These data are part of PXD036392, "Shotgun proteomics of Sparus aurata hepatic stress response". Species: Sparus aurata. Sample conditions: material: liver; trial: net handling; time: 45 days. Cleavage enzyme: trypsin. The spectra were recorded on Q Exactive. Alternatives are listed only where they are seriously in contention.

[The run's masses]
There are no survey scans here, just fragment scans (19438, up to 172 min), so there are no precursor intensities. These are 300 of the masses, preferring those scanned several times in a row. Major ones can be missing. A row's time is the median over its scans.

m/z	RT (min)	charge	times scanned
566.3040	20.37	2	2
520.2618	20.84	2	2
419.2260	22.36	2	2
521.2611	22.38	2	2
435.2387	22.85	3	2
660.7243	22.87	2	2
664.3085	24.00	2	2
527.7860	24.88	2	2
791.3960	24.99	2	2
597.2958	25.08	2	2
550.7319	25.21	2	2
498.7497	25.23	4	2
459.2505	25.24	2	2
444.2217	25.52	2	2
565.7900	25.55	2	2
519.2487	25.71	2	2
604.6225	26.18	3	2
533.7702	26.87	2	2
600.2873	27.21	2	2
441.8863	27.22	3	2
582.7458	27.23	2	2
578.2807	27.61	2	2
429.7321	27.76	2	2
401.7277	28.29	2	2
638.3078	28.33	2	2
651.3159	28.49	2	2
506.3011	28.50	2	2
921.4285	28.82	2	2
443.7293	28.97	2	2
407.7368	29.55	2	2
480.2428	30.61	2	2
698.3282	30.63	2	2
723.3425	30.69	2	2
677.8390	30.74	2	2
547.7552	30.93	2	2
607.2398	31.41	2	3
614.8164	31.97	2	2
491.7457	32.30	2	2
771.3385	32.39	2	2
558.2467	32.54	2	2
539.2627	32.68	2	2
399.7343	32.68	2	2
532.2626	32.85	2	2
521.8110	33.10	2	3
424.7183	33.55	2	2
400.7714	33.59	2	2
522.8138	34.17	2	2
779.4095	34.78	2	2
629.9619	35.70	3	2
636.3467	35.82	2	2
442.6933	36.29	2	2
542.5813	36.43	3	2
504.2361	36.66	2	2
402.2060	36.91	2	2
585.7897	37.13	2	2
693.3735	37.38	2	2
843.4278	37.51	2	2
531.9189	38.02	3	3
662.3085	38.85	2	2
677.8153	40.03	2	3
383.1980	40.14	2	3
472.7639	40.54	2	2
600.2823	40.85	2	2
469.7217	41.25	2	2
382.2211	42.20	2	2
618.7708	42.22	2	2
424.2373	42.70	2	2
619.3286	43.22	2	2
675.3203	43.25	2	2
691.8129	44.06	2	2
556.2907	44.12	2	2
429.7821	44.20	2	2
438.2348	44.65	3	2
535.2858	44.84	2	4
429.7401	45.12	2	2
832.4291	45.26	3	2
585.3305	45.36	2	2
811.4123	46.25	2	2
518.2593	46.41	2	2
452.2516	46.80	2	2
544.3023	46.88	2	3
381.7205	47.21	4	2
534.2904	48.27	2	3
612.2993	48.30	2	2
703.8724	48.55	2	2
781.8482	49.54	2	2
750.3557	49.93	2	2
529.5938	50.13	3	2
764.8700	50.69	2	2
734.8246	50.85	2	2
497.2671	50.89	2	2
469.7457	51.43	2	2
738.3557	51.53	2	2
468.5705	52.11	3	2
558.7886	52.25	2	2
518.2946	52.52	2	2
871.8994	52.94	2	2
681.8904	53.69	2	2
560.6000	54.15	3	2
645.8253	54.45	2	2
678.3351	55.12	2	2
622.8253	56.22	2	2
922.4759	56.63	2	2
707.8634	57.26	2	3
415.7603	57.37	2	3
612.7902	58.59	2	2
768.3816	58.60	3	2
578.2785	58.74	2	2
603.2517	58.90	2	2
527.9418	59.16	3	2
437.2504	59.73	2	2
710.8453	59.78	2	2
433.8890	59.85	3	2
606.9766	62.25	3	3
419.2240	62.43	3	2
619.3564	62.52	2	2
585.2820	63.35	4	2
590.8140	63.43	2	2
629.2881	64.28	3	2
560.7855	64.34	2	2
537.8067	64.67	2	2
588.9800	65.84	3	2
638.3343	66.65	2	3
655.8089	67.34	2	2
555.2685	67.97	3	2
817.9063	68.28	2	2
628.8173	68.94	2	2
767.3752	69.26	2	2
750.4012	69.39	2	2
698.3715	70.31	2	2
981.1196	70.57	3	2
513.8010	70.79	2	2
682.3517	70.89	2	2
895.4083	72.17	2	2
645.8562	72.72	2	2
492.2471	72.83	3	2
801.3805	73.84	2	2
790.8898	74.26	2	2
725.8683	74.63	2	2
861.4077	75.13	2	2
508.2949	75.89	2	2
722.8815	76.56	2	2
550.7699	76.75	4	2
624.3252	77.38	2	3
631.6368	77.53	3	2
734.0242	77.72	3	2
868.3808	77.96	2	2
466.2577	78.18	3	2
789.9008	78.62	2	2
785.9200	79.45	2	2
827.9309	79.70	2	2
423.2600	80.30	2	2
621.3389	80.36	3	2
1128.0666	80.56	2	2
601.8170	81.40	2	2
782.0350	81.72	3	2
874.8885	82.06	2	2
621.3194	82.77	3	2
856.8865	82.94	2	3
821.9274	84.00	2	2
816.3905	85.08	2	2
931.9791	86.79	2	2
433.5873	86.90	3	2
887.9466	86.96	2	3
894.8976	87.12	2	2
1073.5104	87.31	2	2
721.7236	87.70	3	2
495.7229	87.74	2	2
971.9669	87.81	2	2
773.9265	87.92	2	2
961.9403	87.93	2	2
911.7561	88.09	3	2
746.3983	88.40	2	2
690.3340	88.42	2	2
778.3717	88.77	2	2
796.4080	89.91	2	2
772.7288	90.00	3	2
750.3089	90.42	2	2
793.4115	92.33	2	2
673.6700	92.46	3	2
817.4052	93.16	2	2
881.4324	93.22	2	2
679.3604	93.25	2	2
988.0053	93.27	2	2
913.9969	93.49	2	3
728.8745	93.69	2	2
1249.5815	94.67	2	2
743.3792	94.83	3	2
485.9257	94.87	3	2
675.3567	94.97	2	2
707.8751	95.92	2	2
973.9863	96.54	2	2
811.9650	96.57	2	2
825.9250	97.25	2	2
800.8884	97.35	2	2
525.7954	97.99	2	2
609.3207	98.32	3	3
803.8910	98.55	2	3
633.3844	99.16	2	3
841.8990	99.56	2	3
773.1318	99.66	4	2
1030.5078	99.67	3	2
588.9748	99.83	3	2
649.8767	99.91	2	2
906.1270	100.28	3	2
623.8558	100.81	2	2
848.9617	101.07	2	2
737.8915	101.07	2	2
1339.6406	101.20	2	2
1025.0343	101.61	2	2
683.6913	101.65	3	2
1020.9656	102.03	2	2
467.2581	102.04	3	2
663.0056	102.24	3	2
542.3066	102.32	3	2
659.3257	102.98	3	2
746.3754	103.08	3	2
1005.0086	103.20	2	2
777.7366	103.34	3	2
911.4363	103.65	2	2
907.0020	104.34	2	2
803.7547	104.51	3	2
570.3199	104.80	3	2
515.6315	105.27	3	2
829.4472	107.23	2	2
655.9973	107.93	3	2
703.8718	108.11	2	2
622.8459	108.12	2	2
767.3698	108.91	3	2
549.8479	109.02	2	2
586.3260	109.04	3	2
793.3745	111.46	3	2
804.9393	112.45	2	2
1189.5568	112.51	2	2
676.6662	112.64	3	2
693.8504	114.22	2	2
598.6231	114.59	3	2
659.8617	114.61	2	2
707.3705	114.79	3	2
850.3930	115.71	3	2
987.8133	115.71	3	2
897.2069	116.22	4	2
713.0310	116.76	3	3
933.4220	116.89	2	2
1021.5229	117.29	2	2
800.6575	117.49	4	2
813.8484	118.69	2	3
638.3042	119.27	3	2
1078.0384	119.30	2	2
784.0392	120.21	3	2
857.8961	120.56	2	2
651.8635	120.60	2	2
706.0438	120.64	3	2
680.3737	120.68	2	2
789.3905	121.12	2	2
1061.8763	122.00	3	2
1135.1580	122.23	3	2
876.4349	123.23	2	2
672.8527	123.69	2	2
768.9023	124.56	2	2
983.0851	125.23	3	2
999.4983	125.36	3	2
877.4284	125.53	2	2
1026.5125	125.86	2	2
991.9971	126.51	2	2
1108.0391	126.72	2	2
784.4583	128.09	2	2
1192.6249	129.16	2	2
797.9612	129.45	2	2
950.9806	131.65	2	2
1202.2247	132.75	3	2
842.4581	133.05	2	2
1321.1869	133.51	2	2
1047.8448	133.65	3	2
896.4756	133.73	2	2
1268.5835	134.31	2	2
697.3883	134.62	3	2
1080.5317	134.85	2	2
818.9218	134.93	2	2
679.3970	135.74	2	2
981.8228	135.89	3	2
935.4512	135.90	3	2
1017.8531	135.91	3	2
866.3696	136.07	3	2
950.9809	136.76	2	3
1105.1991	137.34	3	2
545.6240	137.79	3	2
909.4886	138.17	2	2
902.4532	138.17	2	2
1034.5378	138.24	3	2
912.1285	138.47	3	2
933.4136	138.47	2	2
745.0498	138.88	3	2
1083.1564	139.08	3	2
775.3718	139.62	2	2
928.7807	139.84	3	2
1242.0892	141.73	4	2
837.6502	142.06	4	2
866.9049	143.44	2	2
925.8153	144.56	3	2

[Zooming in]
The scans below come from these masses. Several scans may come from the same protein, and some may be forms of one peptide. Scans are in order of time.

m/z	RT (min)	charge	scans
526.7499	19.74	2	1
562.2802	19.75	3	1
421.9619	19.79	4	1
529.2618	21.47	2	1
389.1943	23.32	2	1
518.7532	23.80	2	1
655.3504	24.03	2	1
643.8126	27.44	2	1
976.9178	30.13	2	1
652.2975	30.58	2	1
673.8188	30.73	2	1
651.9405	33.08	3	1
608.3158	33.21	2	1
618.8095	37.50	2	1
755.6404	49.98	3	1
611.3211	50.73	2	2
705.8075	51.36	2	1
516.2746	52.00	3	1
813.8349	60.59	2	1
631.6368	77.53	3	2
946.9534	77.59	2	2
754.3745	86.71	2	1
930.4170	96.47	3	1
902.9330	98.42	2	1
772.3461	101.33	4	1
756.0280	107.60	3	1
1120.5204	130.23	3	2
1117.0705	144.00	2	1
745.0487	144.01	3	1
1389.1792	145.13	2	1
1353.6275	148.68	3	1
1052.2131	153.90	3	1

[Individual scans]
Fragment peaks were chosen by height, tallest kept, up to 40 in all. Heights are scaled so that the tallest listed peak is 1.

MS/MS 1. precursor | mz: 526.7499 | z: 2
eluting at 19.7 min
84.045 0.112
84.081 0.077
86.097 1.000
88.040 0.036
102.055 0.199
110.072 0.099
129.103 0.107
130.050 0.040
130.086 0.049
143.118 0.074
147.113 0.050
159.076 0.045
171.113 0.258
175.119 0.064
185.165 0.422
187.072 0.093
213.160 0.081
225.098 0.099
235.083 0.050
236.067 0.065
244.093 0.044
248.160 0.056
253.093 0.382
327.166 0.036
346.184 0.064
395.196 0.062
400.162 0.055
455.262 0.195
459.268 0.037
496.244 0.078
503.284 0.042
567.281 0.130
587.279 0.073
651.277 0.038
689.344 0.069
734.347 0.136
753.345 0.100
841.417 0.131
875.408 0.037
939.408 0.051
Peptide call: LGEGEATM[Oxidation]TK
Conf.: very strong, 99%
Assignments:
86.097 imm. L/I
171.113 b2
102.055 imm. E
567.281 y5
84.045 imm. E-H2O
129.103 y1-H2O
753.345 y7
496.244 y4
84.081 imm. K-NH3
143.118 a2
689.344 y7-CH4SO
395.196 y3
248.160 y2
939.408 y9
147.113 y1
130.086 y1-NH3
244.093 int GEG
503.284 y5-CH4SO
875.408 y9-CH4SO

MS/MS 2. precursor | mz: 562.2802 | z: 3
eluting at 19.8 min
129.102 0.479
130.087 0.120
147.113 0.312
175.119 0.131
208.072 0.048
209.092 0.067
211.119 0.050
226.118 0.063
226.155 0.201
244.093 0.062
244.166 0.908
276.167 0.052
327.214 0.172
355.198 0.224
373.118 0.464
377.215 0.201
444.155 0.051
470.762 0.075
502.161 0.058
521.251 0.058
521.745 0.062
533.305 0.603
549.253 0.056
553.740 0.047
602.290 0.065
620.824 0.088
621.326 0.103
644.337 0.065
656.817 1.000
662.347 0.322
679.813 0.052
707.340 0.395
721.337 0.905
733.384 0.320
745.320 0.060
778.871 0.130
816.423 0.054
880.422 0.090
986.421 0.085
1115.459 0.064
Peptide call: VARPMQTRPC[Carbamidomethyl]DEPK
Conf.: strong, 90%
Assignments:
656.817 b11^2
244.166 y2
721.337 b12^2
129.102 y1-H2O
373.118 int PC[Carbamidomethyl]D
147.113 y1
355.198 y3-H2O
226.155 y2-H2O
327.214 b3
130.087 y1-NH3
470.762 b8^2
745.320 y6
502.161 int PC[Carbamidomethyl]DE
679.813 y11^2

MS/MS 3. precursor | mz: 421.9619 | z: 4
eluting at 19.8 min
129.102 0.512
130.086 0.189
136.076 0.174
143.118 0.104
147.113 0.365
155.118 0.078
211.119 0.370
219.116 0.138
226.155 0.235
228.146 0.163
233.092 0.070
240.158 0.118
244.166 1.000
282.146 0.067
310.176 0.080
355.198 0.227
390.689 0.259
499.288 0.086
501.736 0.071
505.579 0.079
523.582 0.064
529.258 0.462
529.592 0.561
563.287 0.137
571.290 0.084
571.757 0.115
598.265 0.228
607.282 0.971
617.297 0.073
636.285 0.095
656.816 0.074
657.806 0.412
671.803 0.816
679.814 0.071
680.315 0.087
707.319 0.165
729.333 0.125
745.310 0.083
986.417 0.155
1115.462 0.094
Same neutral mass as scan 2, at another charge and at about the same time. Recurring here: that scan's b11^2, y1, y2 and y11^2.
Peptide call: VARPMQTRPC[Carbamidomethyl]DEPK
Conf.: very strong, 99%
Assignments:
244.166 y2
529.592 y13^3 M+1
129.102 y1-H2O
529.258 y13^3
147.113 y1
226.155 y2-H2O
355.198 y3-H2O
130.086 y1-NH3
143.118 a2
680.315 y11^2 M+1
505.579 y12^3
656.816 b11^2
679.814 y11^2
501.736 y8^2

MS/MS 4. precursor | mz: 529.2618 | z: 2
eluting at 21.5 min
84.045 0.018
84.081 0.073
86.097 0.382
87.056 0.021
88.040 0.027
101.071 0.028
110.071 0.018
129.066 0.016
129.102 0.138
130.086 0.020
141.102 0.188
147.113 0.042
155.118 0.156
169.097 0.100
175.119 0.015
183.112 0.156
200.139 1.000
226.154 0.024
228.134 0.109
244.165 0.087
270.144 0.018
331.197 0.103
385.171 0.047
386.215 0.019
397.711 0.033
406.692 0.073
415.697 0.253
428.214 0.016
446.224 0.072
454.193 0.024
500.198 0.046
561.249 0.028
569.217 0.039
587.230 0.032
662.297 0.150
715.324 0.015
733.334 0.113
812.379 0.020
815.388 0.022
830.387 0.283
Peptide call: NIPATDDSPK
Conf.: very strong, 99%
Assignments:
200.139 a2
86.097 imm. L/I
830.387 y8
415.697 y8^2
141.102 int PA-CO
662.297 y6
129.102 y1-H2O
733.334 y7
228.134 b2
331.197 y3
169.097 int PA
244.165 y2
84.081 imm. K-NH3
406.692 y8-H2O^2
446.224 y4
385.171 int PATD
500.198 int PATDD
147.113 y1
587.230 int PATDDS
561.249 y5
88.040 imm. D
226.154 y2-H2O
87.056 a1
130.086 y1-NH3
812.379 y8-H2O
270.144 int PAT
428.214 y4-H2O
715.324 y7-H2O

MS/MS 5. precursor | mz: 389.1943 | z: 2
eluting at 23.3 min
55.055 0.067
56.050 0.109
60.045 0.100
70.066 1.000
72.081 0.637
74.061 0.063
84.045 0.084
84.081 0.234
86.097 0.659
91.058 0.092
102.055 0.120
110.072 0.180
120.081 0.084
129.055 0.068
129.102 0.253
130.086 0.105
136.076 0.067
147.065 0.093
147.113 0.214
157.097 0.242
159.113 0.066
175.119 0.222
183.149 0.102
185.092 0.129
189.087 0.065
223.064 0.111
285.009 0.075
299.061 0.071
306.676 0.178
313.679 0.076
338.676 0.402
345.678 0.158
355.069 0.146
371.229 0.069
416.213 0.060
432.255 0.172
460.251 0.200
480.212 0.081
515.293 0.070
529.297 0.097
Peptide call: SPLDAM[Oxidation]K
Conf.: strong, 95%
Assignments:
70.066 imm. P
86.097 imm. L/I
129.102 y1-H2O
157.097 a2
84.081 imm. K-NH3
147.113 y1
345.678 y6^2
185.092 b2
130.086 y1-NH3
60.045 a1
529.297 y5-CH4SO
480.212 y4
313.679 y6-CH4SO^2
416.213 y4-CH4SO

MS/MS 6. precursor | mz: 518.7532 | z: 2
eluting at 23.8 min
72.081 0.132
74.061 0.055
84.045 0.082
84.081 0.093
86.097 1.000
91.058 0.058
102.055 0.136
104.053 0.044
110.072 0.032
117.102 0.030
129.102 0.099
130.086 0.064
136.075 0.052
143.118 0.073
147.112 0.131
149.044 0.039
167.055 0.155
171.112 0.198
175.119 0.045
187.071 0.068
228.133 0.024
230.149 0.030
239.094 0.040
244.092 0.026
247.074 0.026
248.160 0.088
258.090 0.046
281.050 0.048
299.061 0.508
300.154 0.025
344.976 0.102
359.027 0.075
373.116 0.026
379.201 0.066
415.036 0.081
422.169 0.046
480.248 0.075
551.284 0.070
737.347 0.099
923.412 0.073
Compared with scan 1, this peptide measures about 15.99 Da lighter. Shared peaks include scan 1's b2, y1 and y2. Shifted by that mass: that scan's y3 to 379.201, y4 to 480.248, y5 to 551.284, y7 to 737.347, y9 to 923.412.
Peptide call: LGEGEATMTK
Conf.: very strong, 99%
Assignments:
86.097 imm. L/I
171.112 b2
102.055 imm. E
147.112 y1
129.102 y1-H2O
737.347 y7
84.081 imm. K-NH3
248.160 y2
84.045 imm. E-H2O
480.248 y4
143.118 a2
923.412 y9
551.284 y5
187.071 int GE
379.201 y3
130.086 y1-NH3
74.061 imm. T
104.053 imm. M
230.149 y2-H2O
244.092 int GEG
300.154 b3

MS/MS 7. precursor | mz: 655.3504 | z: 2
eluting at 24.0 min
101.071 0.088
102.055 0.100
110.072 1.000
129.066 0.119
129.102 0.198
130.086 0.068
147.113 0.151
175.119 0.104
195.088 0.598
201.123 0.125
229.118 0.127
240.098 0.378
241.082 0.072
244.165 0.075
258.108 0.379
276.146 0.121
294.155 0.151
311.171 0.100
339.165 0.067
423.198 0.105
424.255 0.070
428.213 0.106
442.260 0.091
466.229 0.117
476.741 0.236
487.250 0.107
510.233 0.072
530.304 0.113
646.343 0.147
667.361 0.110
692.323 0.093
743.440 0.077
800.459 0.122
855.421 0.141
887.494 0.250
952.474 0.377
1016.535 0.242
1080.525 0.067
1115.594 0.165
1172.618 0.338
Peptide call: HGVESGPIVASTR
Conf.: strong, 90%
Assignments:
110.072 imm. H
195.088 b2
1172.618 y12
887.494 y9
1016.535 y10
1115.594 y11
294.155 b3
646.343 prec-H2O^2
229.118 int VE
201.123 int VE-CO
800.459 y8
276.146 b3-H2O
423.198 b4
175.119 y1
102.055 imm. E
743.440 y7
510.233 b5

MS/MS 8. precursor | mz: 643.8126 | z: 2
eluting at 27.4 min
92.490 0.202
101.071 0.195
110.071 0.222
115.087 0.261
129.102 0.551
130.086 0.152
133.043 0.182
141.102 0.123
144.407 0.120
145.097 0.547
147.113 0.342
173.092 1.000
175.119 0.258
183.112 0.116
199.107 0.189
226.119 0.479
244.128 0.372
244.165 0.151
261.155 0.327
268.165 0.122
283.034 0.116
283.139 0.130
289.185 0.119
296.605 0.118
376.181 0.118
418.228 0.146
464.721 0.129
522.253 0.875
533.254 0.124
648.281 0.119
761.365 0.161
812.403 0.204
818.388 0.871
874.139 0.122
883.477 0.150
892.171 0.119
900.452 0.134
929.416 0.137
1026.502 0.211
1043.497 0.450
Peptide call: TAAPQGLDDEAAK
Conf.: very strong, 99%
Assignments:
173.092 b2
522.253 y10^2
818.388 y8
129.102 y1-H2O
145.097 a2
226.119 b3-H2O
1043.497 y10
244.128 b3
147.113 y1
101.071 imm. Q
761.365 y7
130.086 y1-NH3
418.228 y4
929.416 y9-NH3
283.139 int PQG
464.721 y9-H2O^2
533.254 y5
648.281 y6
289.185 y3

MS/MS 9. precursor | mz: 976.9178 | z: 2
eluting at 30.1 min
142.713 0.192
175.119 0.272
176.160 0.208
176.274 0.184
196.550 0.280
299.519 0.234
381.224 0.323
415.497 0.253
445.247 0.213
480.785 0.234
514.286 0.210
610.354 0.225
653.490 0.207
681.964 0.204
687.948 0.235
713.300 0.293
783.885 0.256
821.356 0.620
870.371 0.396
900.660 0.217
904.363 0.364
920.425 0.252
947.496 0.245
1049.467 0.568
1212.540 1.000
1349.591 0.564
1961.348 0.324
Peptide call: VDC[Carbamidomethyl]TQHYEVC[Carbamidomethyl]SENGVR
Conf.: strong, 90%
Assignments:
1212.540 y10
821.356 y7
1049.467 y9
1349.591 y11
904.363 b7
175.119 y1
920.425 y8
445.247 y4

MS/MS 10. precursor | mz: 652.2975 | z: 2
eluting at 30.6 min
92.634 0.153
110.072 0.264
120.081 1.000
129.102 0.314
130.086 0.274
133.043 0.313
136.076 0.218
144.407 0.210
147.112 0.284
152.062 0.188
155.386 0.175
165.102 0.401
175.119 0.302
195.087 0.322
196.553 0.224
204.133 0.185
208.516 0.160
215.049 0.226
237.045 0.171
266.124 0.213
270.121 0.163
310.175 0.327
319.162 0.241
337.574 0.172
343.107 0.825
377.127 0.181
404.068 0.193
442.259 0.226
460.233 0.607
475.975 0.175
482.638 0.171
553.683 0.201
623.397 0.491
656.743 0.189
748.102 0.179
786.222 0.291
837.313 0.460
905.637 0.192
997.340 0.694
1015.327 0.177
Peptide call: unknown

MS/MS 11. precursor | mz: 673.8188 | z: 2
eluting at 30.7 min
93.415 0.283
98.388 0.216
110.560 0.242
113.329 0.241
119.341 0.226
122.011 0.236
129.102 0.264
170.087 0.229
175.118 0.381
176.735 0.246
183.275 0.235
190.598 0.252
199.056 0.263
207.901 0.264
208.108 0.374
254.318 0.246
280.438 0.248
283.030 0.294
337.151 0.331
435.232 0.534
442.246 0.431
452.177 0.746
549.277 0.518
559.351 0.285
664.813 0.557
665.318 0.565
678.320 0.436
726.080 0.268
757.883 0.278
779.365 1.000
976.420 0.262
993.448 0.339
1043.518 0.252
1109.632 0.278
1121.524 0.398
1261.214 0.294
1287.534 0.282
Peptide call: QPQDVTENPYR
Conf.: very strong, 99%
Assignments:
779.365 y6
452.177 b4-NH3
665.318 prec-NH3^2
664.813 prec-H2O^2
435.232 y3
549.277 y4
678.320 y5
1121.524 y9
175.118 y1
208.108 b2-H2O
993.448 y8
337.151 b3-NH3
976.420 y8-NH3

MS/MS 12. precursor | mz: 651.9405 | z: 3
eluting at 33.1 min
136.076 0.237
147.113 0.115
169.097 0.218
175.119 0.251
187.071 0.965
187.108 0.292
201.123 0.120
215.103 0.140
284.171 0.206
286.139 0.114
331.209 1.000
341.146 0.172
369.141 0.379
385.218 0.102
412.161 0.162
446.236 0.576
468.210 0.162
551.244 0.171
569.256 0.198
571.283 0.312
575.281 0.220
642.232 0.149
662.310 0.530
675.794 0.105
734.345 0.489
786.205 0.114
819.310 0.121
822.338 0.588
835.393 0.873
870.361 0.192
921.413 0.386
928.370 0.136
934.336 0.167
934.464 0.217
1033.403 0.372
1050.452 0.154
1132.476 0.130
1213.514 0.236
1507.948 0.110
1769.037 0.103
Compared with scan 9, the neutral mass is about 0.98 Da heavier. The peaks in common include that scan's y1. Shifted by that mass: that scan's y4 to 446.236, y7 to 822.338, y8 to 921.413, y9 to 1050.452, y10 to 1213.514.
Peptide call: VDC[Carbamidomethyl]TQHYEVC[Carbamidomethyl]SEN[Deamidated]GVR
Conf.: very strong, 99%
Assignments:
331.209 y3
822.338 y7
446.236 y4
662.310 y6
921.413 y8
1033.403 b8
187.108 a2
175.119 y1
136.076 imm. Y
1213.514 y10
575.281 y5
870.361 y14^2
1050.452 y9
215.103 b2
1132.476 b9
675.794 y11^2

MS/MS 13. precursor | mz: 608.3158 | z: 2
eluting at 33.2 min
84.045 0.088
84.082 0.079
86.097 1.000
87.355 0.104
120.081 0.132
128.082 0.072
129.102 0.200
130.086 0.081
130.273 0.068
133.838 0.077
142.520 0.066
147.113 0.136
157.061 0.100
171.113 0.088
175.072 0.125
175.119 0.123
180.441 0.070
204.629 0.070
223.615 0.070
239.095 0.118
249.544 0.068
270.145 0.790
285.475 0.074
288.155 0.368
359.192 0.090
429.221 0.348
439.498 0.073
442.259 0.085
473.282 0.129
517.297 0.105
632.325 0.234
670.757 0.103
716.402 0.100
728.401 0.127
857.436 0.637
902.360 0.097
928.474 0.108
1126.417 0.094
Peptide call: unassigned

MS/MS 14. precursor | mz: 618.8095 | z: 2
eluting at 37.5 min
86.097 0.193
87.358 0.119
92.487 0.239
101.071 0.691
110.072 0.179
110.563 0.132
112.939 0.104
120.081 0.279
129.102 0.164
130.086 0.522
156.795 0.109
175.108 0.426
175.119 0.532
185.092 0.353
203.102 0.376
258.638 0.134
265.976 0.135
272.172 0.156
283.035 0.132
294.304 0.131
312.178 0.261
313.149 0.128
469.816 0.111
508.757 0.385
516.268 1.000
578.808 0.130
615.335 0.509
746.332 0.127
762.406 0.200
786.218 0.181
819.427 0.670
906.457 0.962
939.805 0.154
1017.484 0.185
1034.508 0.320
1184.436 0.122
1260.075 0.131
Peptide call: TTQSGFVGFHR
Conf.: very strong, 99%
Assignments:
516.268 y4
906.457 y8
101.071 imm. Q
819.427 y7
175.119 y1
615.335 y5
175.108 a2
508.757 y9-H2O^2
203.102 b2
185.092 b2-H2O
1034.508 y9
120.081 imm. F
312.178 y2
762.406 y6
1017.484 y9-NH3
110.072 imm. H
313.149 b3-H2O

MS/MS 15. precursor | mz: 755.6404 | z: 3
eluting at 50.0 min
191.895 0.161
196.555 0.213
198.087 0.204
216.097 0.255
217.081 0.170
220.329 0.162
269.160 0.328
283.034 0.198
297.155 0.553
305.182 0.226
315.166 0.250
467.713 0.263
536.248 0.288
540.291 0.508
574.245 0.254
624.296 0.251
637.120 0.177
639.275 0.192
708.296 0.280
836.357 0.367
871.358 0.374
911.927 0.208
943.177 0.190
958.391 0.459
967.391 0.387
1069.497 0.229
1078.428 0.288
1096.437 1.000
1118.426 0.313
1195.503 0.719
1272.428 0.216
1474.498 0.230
Peptide call: DELHHSGWNAC[Carbamidomethyl]SSC[Carbamidomethyl]FGDASK
Conf.: strong, 90%
Assignments:
958.391 y9
871.358 y8
1118.426 y10
574.245 b10^2
624.296 y6
305.182 y3
217.081 a2
Probably mixed in: AGSVVEMQGDEMTR, 2+, precursor 755.34. Ions: b3 216.097, b4 315.166, y4 536.248, y6 708.296, y7 836.357, y8 967.391, y9 1096.437, y10 1195.503

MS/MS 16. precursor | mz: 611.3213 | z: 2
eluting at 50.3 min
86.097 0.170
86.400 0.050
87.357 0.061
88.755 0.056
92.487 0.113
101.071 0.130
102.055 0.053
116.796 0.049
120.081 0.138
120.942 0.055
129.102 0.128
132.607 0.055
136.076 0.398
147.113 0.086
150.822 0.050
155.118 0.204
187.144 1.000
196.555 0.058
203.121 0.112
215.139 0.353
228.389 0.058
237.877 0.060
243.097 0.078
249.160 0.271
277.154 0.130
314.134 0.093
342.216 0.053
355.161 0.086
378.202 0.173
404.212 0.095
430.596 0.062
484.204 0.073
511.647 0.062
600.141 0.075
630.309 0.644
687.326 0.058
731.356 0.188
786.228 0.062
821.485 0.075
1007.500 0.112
Peptide call: TLYLTPEQEK
Conf.: very strong, 99%
Assignments:
187.144 a2
630.309 y5
136.076 imm. Y
215.139 b2
249.160 int LY-CO
731.356 y6
378.202 b3
86.097 imm. L/I
101.071 imm. Q
277.154 int LY
129.102 y1-H2O
1007.500 y8
404.212 y3
147.113 y1
355.161 int PEQ
484.204 int PEQE
102.055 imm. E

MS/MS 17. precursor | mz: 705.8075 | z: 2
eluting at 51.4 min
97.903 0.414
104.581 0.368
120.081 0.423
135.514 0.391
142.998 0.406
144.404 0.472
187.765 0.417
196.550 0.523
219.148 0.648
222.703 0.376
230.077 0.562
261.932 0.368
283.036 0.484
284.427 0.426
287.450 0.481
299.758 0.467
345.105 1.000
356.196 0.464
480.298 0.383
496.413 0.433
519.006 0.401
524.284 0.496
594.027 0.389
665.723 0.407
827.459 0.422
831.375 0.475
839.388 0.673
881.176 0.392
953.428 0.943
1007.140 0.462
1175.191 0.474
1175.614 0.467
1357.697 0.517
Peptide call: NDDLNAEDVYSR
Conf.: strong, 90%
Assignments:
345.105 b3
953.428 y8
839.388 y7
230.077 b2
524.284 y4

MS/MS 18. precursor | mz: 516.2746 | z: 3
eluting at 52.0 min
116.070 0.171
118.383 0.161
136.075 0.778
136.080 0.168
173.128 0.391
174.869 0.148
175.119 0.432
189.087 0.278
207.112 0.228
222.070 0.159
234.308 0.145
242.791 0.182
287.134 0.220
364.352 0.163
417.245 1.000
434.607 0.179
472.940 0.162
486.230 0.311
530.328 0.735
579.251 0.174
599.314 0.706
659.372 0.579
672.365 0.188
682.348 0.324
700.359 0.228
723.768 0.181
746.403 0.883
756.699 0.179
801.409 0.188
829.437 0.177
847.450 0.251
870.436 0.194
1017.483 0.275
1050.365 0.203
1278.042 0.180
Peptide call: EREALTTSELIER
Conf.: very strong, 99%
Assignments:
417.245 y3
746.403 y6
530.328 y4
599.314 b5
659.372 y5
175.119 y1
682.348 b6-H2O
486.230 b4
189.087 int TS
1017.483 b9
847.450 y7
700.359 b6
287.134 y2-NH3
870.436 b8-H2O
672.365 a6
801.409 b7
829.437 y7-H2O

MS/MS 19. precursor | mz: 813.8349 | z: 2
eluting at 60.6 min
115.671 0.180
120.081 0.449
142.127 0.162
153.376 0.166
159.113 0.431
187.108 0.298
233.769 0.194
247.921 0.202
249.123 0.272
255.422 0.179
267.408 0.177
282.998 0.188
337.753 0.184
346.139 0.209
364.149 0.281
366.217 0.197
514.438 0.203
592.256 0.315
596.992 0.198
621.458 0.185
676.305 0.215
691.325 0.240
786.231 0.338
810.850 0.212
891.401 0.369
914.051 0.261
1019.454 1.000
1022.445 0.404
Peptide call: SVEC[Carbamidomethyl]EMAEVSDDAGK
Conf.: strong, 90%
Assignments:
159.113 a2
1022.445 y10
891.401 y9
592.256 y6
187.108 b2
691.325 y7

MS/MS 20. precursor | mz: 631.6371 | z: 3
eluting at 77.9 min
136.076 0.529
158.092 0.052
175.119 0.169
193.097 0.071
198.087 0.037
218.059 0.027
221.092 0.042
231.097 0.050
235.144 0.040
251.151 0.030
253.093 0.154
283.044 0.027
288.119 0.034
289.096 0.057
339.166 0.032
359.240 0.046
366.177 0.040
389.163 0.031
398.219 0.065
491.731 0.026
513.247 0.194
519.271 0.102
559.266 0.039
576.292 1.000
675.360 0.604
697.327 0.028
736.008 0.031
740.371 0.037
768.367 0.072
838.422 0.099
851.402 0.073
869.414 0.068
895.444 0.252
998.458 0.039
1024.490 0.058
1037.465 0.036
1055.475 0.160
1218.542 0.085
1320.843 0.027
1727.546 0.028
Peptide call: FLHDPSATEGYVGC[Carbamidomethyl]ALR
Conf.: very strong, 99%
Assignments:
576.292 y5
675.360 y6
136.076 imm. Y
895.444 y8
513.247 b4
175.119 y1
1055.475 b10
253.093 int HD
519.271 y4
838.422 y7
1218.542 b11
851.402 b8-H2O
768.367 b7
193.097 int GY-CO
869.414 b8
398.219 b3
1024.490 y9
289.096 int GC[Carbamidomethyl]A
158.092 y1-NH3
231.097 int TE
359.240 y3
221.092 int GY
366.177 int LHD
559.266 y5-NH3
998.458 b9
740.371 a7
1037.465 b10-H2O
288.119 int TEG
251.151 int LH
697.327 b6
218.059 int GC[Carbamidomethyl]

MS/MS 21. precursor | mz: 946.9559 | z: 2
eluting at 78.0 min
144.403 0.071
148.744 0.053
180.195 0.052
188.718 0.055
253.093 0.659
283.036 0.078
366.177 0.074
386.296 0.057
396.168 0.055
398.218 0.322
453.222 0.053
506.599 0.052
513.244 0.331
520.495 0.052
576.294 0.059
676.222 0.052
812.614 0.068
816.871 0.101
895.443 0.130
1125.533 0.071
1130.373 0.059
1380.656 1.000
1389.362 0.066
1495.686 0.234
Same neutral mass as scan 20, at another charge and at about the same time. Shared peaks include that scan's b3, b4, y5 and y8.
Peptide call: FLHDPSATEGYVGC[Carbamidomethyl]ALR
Conf.: strong, 90%
Assignments:
1380.656 y13
253.093 int HD
513.244 b4
398.218 b3
1495.686 y14
895.443 y8
816.871 y15^2
366.177 int LHD
1125.533 y10
576.294 y5

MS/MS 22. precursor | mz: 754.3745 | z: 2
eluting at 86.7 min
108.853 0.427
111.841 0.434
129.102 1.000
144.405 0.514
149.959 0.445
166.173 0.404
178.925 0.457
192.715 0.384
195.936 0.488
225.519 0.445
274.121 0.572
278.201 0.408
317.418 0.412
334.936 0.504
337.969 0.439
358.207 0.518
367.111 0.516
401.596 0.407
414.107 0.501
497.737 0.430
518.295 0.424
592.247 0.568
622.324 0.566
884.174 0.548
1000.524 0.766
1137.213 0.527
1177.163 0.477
Peptide call: LC[Carbamidomethyl]SFPVLVNNC[Carbamidomethyl]GK
Conf.: strong, 90%
Assignments:
129.102 y1-H2O
1000.524 y9
274.121 b2
592.247 y5

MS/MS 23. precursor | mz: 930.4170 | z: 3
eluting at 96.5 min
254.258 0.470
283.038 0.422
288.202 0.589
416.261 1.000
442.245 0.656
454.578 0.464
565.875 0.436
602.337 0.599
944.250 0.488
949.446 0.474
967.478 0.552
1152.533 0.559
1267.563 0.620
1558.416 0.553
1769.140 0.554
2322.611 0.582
Peptide call: YGSGSGQQSVTGVENADDANSYWQIR
Conf.: weak, 60%
Assignments:
416.261 y3
1267.563 y10
602.337 y4
288.202 y2
1152.533 y9
949.446 y7-NH3

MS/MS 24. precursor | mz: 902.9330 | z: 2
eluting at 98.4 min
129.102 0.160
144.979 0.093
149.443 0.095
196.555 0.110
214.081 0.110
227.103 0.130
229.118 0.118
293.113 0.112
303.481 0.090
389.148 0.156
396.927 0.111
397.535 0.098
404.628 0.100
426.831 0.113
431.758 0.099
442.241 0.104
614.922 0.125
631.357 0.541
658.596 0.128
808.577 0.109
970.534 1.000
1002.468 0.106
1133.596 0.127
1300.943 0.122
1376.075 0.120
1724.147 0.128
Peptide call: VEC[Carbamidomethyl]GPEYPELPPYVR
Conf.: strong, 90%
Assignments:
970.534 y8
631.357 y5
389.148 b3
227.103 int PE
1133.596 y9
229.118 b2
293.113 int EY

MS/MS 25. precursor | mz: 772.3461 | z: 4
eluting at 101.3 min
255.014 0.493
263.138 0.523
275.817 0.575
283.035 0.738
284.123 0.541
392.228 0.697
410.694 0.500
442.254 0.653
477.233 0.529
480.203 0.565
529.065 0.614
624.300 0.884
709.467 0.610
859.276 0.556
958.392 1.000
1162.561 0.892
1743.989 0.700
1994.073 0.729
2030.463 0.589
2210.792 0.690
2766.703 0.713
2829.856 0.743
Peptide call: LPMPNLRDELHHSGWNAC[Carbamidomethyl]SSC[Carbamidomethyl]FGDASK
Conf.: weak, 60%
Assignments:
958.392 y9
624.300 y6
477.233 y5

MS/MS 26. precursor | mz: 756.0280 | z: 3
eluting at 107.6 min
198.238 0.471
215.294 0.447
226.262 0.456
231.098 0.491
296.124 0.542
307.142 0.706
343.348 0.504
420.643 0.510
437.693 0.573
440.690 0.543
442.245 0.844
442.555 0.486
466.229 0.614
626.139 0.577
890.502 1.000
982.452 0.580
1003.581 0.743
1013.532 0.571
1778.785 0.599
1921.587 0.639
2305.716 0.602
Peptide call: ETTEPLDTHFLLADNVYC[Carbamidomethyl]K
Conf.: weak, 60%
Assignments:
307.142 y2
982.452 y8
231.098 b2

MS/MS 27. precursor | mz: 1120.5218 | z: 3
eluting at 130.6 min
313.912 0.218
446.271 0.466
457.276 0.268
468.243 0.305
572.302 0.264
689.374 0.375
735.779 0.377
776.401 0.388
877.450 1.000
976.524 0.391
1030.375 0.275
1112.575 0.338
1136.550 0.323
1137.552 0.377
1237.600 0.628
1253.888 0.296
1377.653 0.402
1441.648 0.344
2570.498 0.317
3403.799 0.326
Peptide call: LGTNVSPVC[Carbamidomethyl]LAGTNDNYAAGM[Oxidation]TC[Carbamidomethyl]VTSGWGLTR
Conf.: strong, 90%
Assignments:
877.450 y8
1237.600 y11
446.271 y4
1377.653 y13-CH4SO
976.524 y9
776.401 y7
1137.552 y10 M+1
689.374 y6
1441.648 y13
1112.575 b11
1136.550 y10
468.243 b5-NH3
572.302 b6

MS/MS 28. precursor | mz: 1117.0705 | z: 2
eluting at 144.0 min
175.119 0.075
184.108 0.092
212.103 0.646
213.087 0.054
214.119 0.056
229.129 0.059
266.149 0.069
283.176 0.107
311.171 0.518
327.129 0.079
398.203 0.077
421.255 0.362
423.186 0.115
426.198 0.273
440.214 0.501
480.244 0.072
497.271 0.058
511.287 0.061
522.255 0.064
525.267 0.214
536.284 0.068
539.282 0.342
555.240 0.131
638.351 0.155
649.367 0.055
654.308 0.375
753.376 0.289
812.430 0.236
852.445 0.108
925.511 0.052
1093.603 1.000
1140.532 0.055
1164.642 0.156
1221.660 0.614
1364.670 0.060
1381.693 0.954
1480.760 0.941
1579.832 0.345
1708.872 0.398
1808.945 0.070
Peptide call: VDPNVEVVC[Carbamidomethyl]GAPAIYLDFVR
Conf.: very strong, 99%
Assignments:
1093.603 y9
1381.693 y12
1480.760 y13
212.103 int PN
1221.660 y11
311.171 int PNV
440.214 int PNVE
1708.872 y15
654.308 b6
421.255 y3
1579.832 y14
539.282 int PNVEV
753.376 b7
426.198 b4
812.430 y6
525.267 b5
1164.642 y10
638.351 int PNVEVV
852.445 b8
184.108 int PN-CO
327.129 int DPN
398.203 a4
175.119 y1
536.284 y4
1364.670 y12-NH3
497.271 a5
214.119 int NV
649.367 y5
1140.532 b11
213.087 int DP
925.511 y7

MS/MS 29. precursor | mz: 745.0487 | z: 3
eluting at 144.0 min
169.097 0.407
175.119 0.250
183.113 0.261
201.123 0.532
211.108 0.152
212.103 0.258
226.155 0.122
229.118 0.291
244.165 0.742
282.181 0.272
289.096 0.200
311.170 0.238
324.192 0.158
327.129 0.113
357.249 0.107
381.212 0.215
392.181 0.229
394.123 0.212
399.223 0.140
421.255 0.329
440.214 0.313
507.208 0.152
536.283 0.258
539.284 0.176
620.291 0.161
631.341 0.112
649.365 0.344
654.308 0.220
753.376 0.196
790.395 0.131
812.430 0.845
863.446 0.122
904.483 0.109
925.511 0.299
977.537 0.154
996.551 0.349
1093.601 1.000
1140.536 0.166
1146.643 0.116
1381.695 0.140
Same neutral mass as scan 28, in a different charge state and at about the same time. The peaks in common include that scan's y1, y3, y4, y5, y6, y7, y9 and y12.
Peptide call: VDPNVEVVC[Carbamidomethyl]GAPAIYLDFVR
Conf.: very strong, 99%
Assignments:
1093.601 y9
812.430 y6
201.123 int VE-CO
169.097 int AP
996.551 y8
649.365 y5
421.255 y3
440.214 int PNVE
925.511 y7
229.118 int VE
282.181 int PAI
212.103 int PN
536.283 y4
175.119 y1
311.170 int PNV
392.181 int YLD
654.308 b6
289.096 int C[Carbamidomethyl]GA
753.376 b7
539.284 int PNVEV
1140.536 b11
211.108 int VE-H2O
1381.695 y12
327.129 int DPN
904.483 y16^2

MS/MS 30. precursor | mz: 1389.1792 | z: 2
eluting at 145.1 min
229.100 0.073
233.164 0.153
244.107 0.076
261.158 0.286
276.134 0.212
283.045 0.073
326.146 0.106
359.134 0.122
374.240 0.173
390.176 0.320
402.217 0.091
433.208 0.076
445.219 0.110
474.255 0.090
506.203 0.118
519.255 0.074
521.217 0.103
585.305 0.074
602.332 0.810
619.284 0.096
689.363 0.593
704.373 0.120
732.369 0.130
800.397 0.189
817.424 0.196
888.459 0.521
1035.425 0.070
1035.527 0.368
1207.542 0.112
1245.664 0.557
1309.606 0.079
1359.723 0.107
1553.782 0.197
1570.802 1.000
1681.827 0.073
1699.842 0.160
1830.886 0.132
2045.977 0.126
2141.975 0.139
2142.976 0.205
Peptide call: FIIDGWSQMEPNNPLFAQSPMLNK
Conf.: very strong, 99%
Assignments:
1570.802 y14
602.332 y5
689.363 y6
1245.664 y11
888.459 y8
1035.527 y9
261.158 b2
1553.782 y14-NH3
817.424 y7
800.397 y7-NH3
374.240 b3
1699.842 y15
233.164 a2
1830.886 y16
732.369 b6
2045.977 y18
359.134 int DGW
704.373 a6
1207.542 b10
326.146 int PNN
244.107 int GW
585.305 y5-NH3
229.100 int PM
1681.827 y15-H2O

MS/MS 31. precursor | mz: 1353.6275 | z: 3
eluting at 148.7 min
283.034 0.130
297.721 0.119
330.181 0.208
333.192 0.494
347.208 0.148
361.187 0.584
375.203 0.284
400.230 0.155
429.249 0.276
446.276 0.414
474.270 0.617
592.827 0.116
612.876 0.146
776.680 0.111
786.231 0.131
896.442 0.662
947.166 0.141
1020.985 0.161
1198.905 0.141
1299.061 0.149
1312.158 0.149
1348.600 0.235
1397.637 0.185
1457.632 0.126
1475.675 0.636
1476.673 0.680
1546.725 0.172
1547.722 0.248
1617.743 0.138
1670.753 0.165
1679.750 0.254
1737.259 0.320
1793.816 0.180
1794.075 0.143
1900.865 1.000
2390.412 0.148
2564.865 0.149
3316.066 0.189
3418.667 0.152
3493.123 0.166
Peptide call: GGFVLLDGETFEVVENWEHPGEAAPFGYDFWYQPR
Conf.: strong, 90%
Assignments:
1900.865 y16
1476.673 y11 M+1
896.442 y6
1475.675 y11
474.270 b5
361.187 b4
333.192 a4
446.276 a5
1397.637 y23^2
400.230 y3
1617.743 y13

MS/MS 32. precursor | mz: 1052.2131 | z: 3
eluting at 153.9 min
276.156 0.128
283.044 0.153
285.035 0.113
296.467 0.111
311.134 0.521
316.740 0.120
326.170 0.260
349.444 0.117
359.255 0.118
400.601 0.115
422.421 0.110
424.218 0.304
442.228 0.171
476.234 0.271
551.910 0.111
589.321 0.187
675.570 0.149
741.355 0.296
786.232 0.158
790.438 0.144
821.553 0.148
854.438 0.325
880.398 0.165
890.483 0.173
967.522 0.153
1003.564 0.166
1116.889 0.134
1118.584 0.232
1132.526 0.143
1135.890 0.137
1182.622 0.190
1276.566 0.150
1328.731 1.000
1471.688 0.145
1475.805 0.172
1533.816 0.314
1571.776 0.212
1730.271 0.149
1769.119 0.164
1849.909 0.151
Peptide call: IIPGDTAWLLYDTYGFPLDLTSLIAEEK
Conf.: strong, 90%
Assignments:
1328.731 y12
854.438 b8
476.234 y4
326.170 int PLD
1118.584 y10
589.321 y5
890.483 y8
1475.805 y13
1003.564 y9
967.522 b9
276.156 y2

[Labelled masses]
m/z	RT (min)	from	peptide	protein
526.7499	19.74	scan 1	LGEGEATM[Oxidation]TK	SNX5
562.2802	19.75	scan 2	VARPMQTRPC[Carbamidomethyl]DEPK	a variant or close relative of Flavin-containing monooxygenase (A0A671V0K1)
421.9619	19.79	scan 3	VARPMQTRPC[Carbamidomethyl]DEPK	a variant or close relative of Flavin-containing monooxygenase (A0A671V0K1)
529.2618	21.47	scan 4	NIPATDDSPK	AARS
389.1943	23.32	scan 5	SPLDAM[Oxidation]K	SELENBP1
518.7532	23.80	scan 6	LGEGEATMTK	SNX5
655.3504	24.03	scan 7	HGVESGPIVASTR	TMPO
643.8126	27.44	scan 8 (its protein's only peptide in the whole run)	TAAPQGLDDEAAK	Retinol dehydrogenase 12-like (A0A671XJT4) (rests on one peptide)
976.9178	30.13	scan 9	VDC[Carbamidomethyl]TQHYEVC[Carbamidomethyl]SENGVR	TXNDC5
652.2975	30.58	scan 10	unknown	-
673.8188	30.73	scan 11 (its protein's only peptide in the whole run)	QPQDVTENPYR	CWF19L1 (rests on one peptide)
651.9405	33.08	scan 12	VDC[Carbamidomethyl]TQHYEVC[Carbamidomethyl]SEN[Deamidated]GVR	TXNDC5
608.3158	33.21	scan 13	unknown	-
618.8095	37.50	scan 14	TTQSGFVGFHR	uox
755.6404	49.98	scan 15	DELHHSGWNAC[Carbamidomethyl]SSC[Carbamidomethyl]FGDASK	SELENBP1
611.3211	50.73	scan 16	TLYLTPEQEK	ETF1
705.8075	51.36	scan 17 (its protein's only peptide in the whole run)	NDDLNAEDVYSR	CYP51A1 (rests on one peptide)
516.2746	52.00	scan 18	EREALTTSELIER	Metalloendopeptidase (A0A671X9Q6)
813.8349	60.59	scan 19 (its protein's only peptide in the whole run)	SVEC[Carbamidomethyl]EMAEVSDDAGK	NEU3 (rests on one peptide)
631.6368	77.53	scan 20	FLHDPSATEGYVGC[Carbamidomethyl]ALR	SELENBP1
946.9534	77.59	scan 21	FLHDPSATEGYVGC[Carbamidomethyl]ALR	SELENBP1
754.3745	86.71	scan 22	LC[Carbamidomethyl]SFPVLVNNC[Carbamidomethyl]GK	PRODH2
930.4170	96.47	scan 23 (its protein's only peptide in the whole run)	YGSGSGQQSVTGVENADDANSYWQIR (uncertain)	SDF2L1, if the peptide is right (rests on one peptide)
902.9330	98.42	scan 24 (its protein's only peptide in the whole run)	VEC[Carbamidomethyl]GPEYPELPPYVR	Ubiquitin-conjugating enzyme E2 variant 1 (A0A671UAJ3) (rests on one peptide)
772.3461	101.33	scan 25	LPMPNLRDELHHSGWNAC[Carbamidomethyl]SSC[Carbamidomethyl]FGDASK (uncertain)	SELENBP1, if the peptide is right
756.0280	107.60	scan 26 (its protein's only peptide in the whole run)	ETTEPLDTHFLLADNVYC[Carbamidomethyl]K (uncertain)	VBP1, if the peptide is right (rests on one peptide)
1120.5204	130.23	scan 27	LGTNVSPVC[Carbamidomethyl]LAGTNDNYAAGM[Oxidation]TC[Carbamidomethyl]VTSGWGLTR	chymotrypsin (Q4QY74)
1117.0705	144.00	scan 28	VDPNVEVVC[Carbamidomethyl]GAPAIYLDFVR	TPI1
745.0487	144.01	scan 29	VDPNVEVVC[Carbamidomethyl]GAPAIYLDFVR	TPI1
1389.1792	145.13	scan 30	FIIDGWSQMEPNNPLFAQSPMLNK	HADH
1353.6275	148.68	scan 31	GGFVLLDGETFEVVENWEHPGEAAPFGYDFWYQPR	SELENBP1
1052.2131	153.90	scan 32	IIPGDTAWLLYDTYGFPLDLTSLIAEEK	AARS

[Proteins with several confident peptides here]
- Scans 4 and 32: 2 peptides of Alanine--tRNA ligase (AARS, A0A671VHR4). These scans cover residues 413-440 and 485-494 of its 974 residues.
- Scans 5, 15, 20, 21 and 31: 4 peptides of Methanethiol oxidase (SELENBP1, A0A671U4Y0). These scans cover residues 14-20, 70-89, 161-195 and 256-272 of its 460 residues. Scan 25 may belong here too.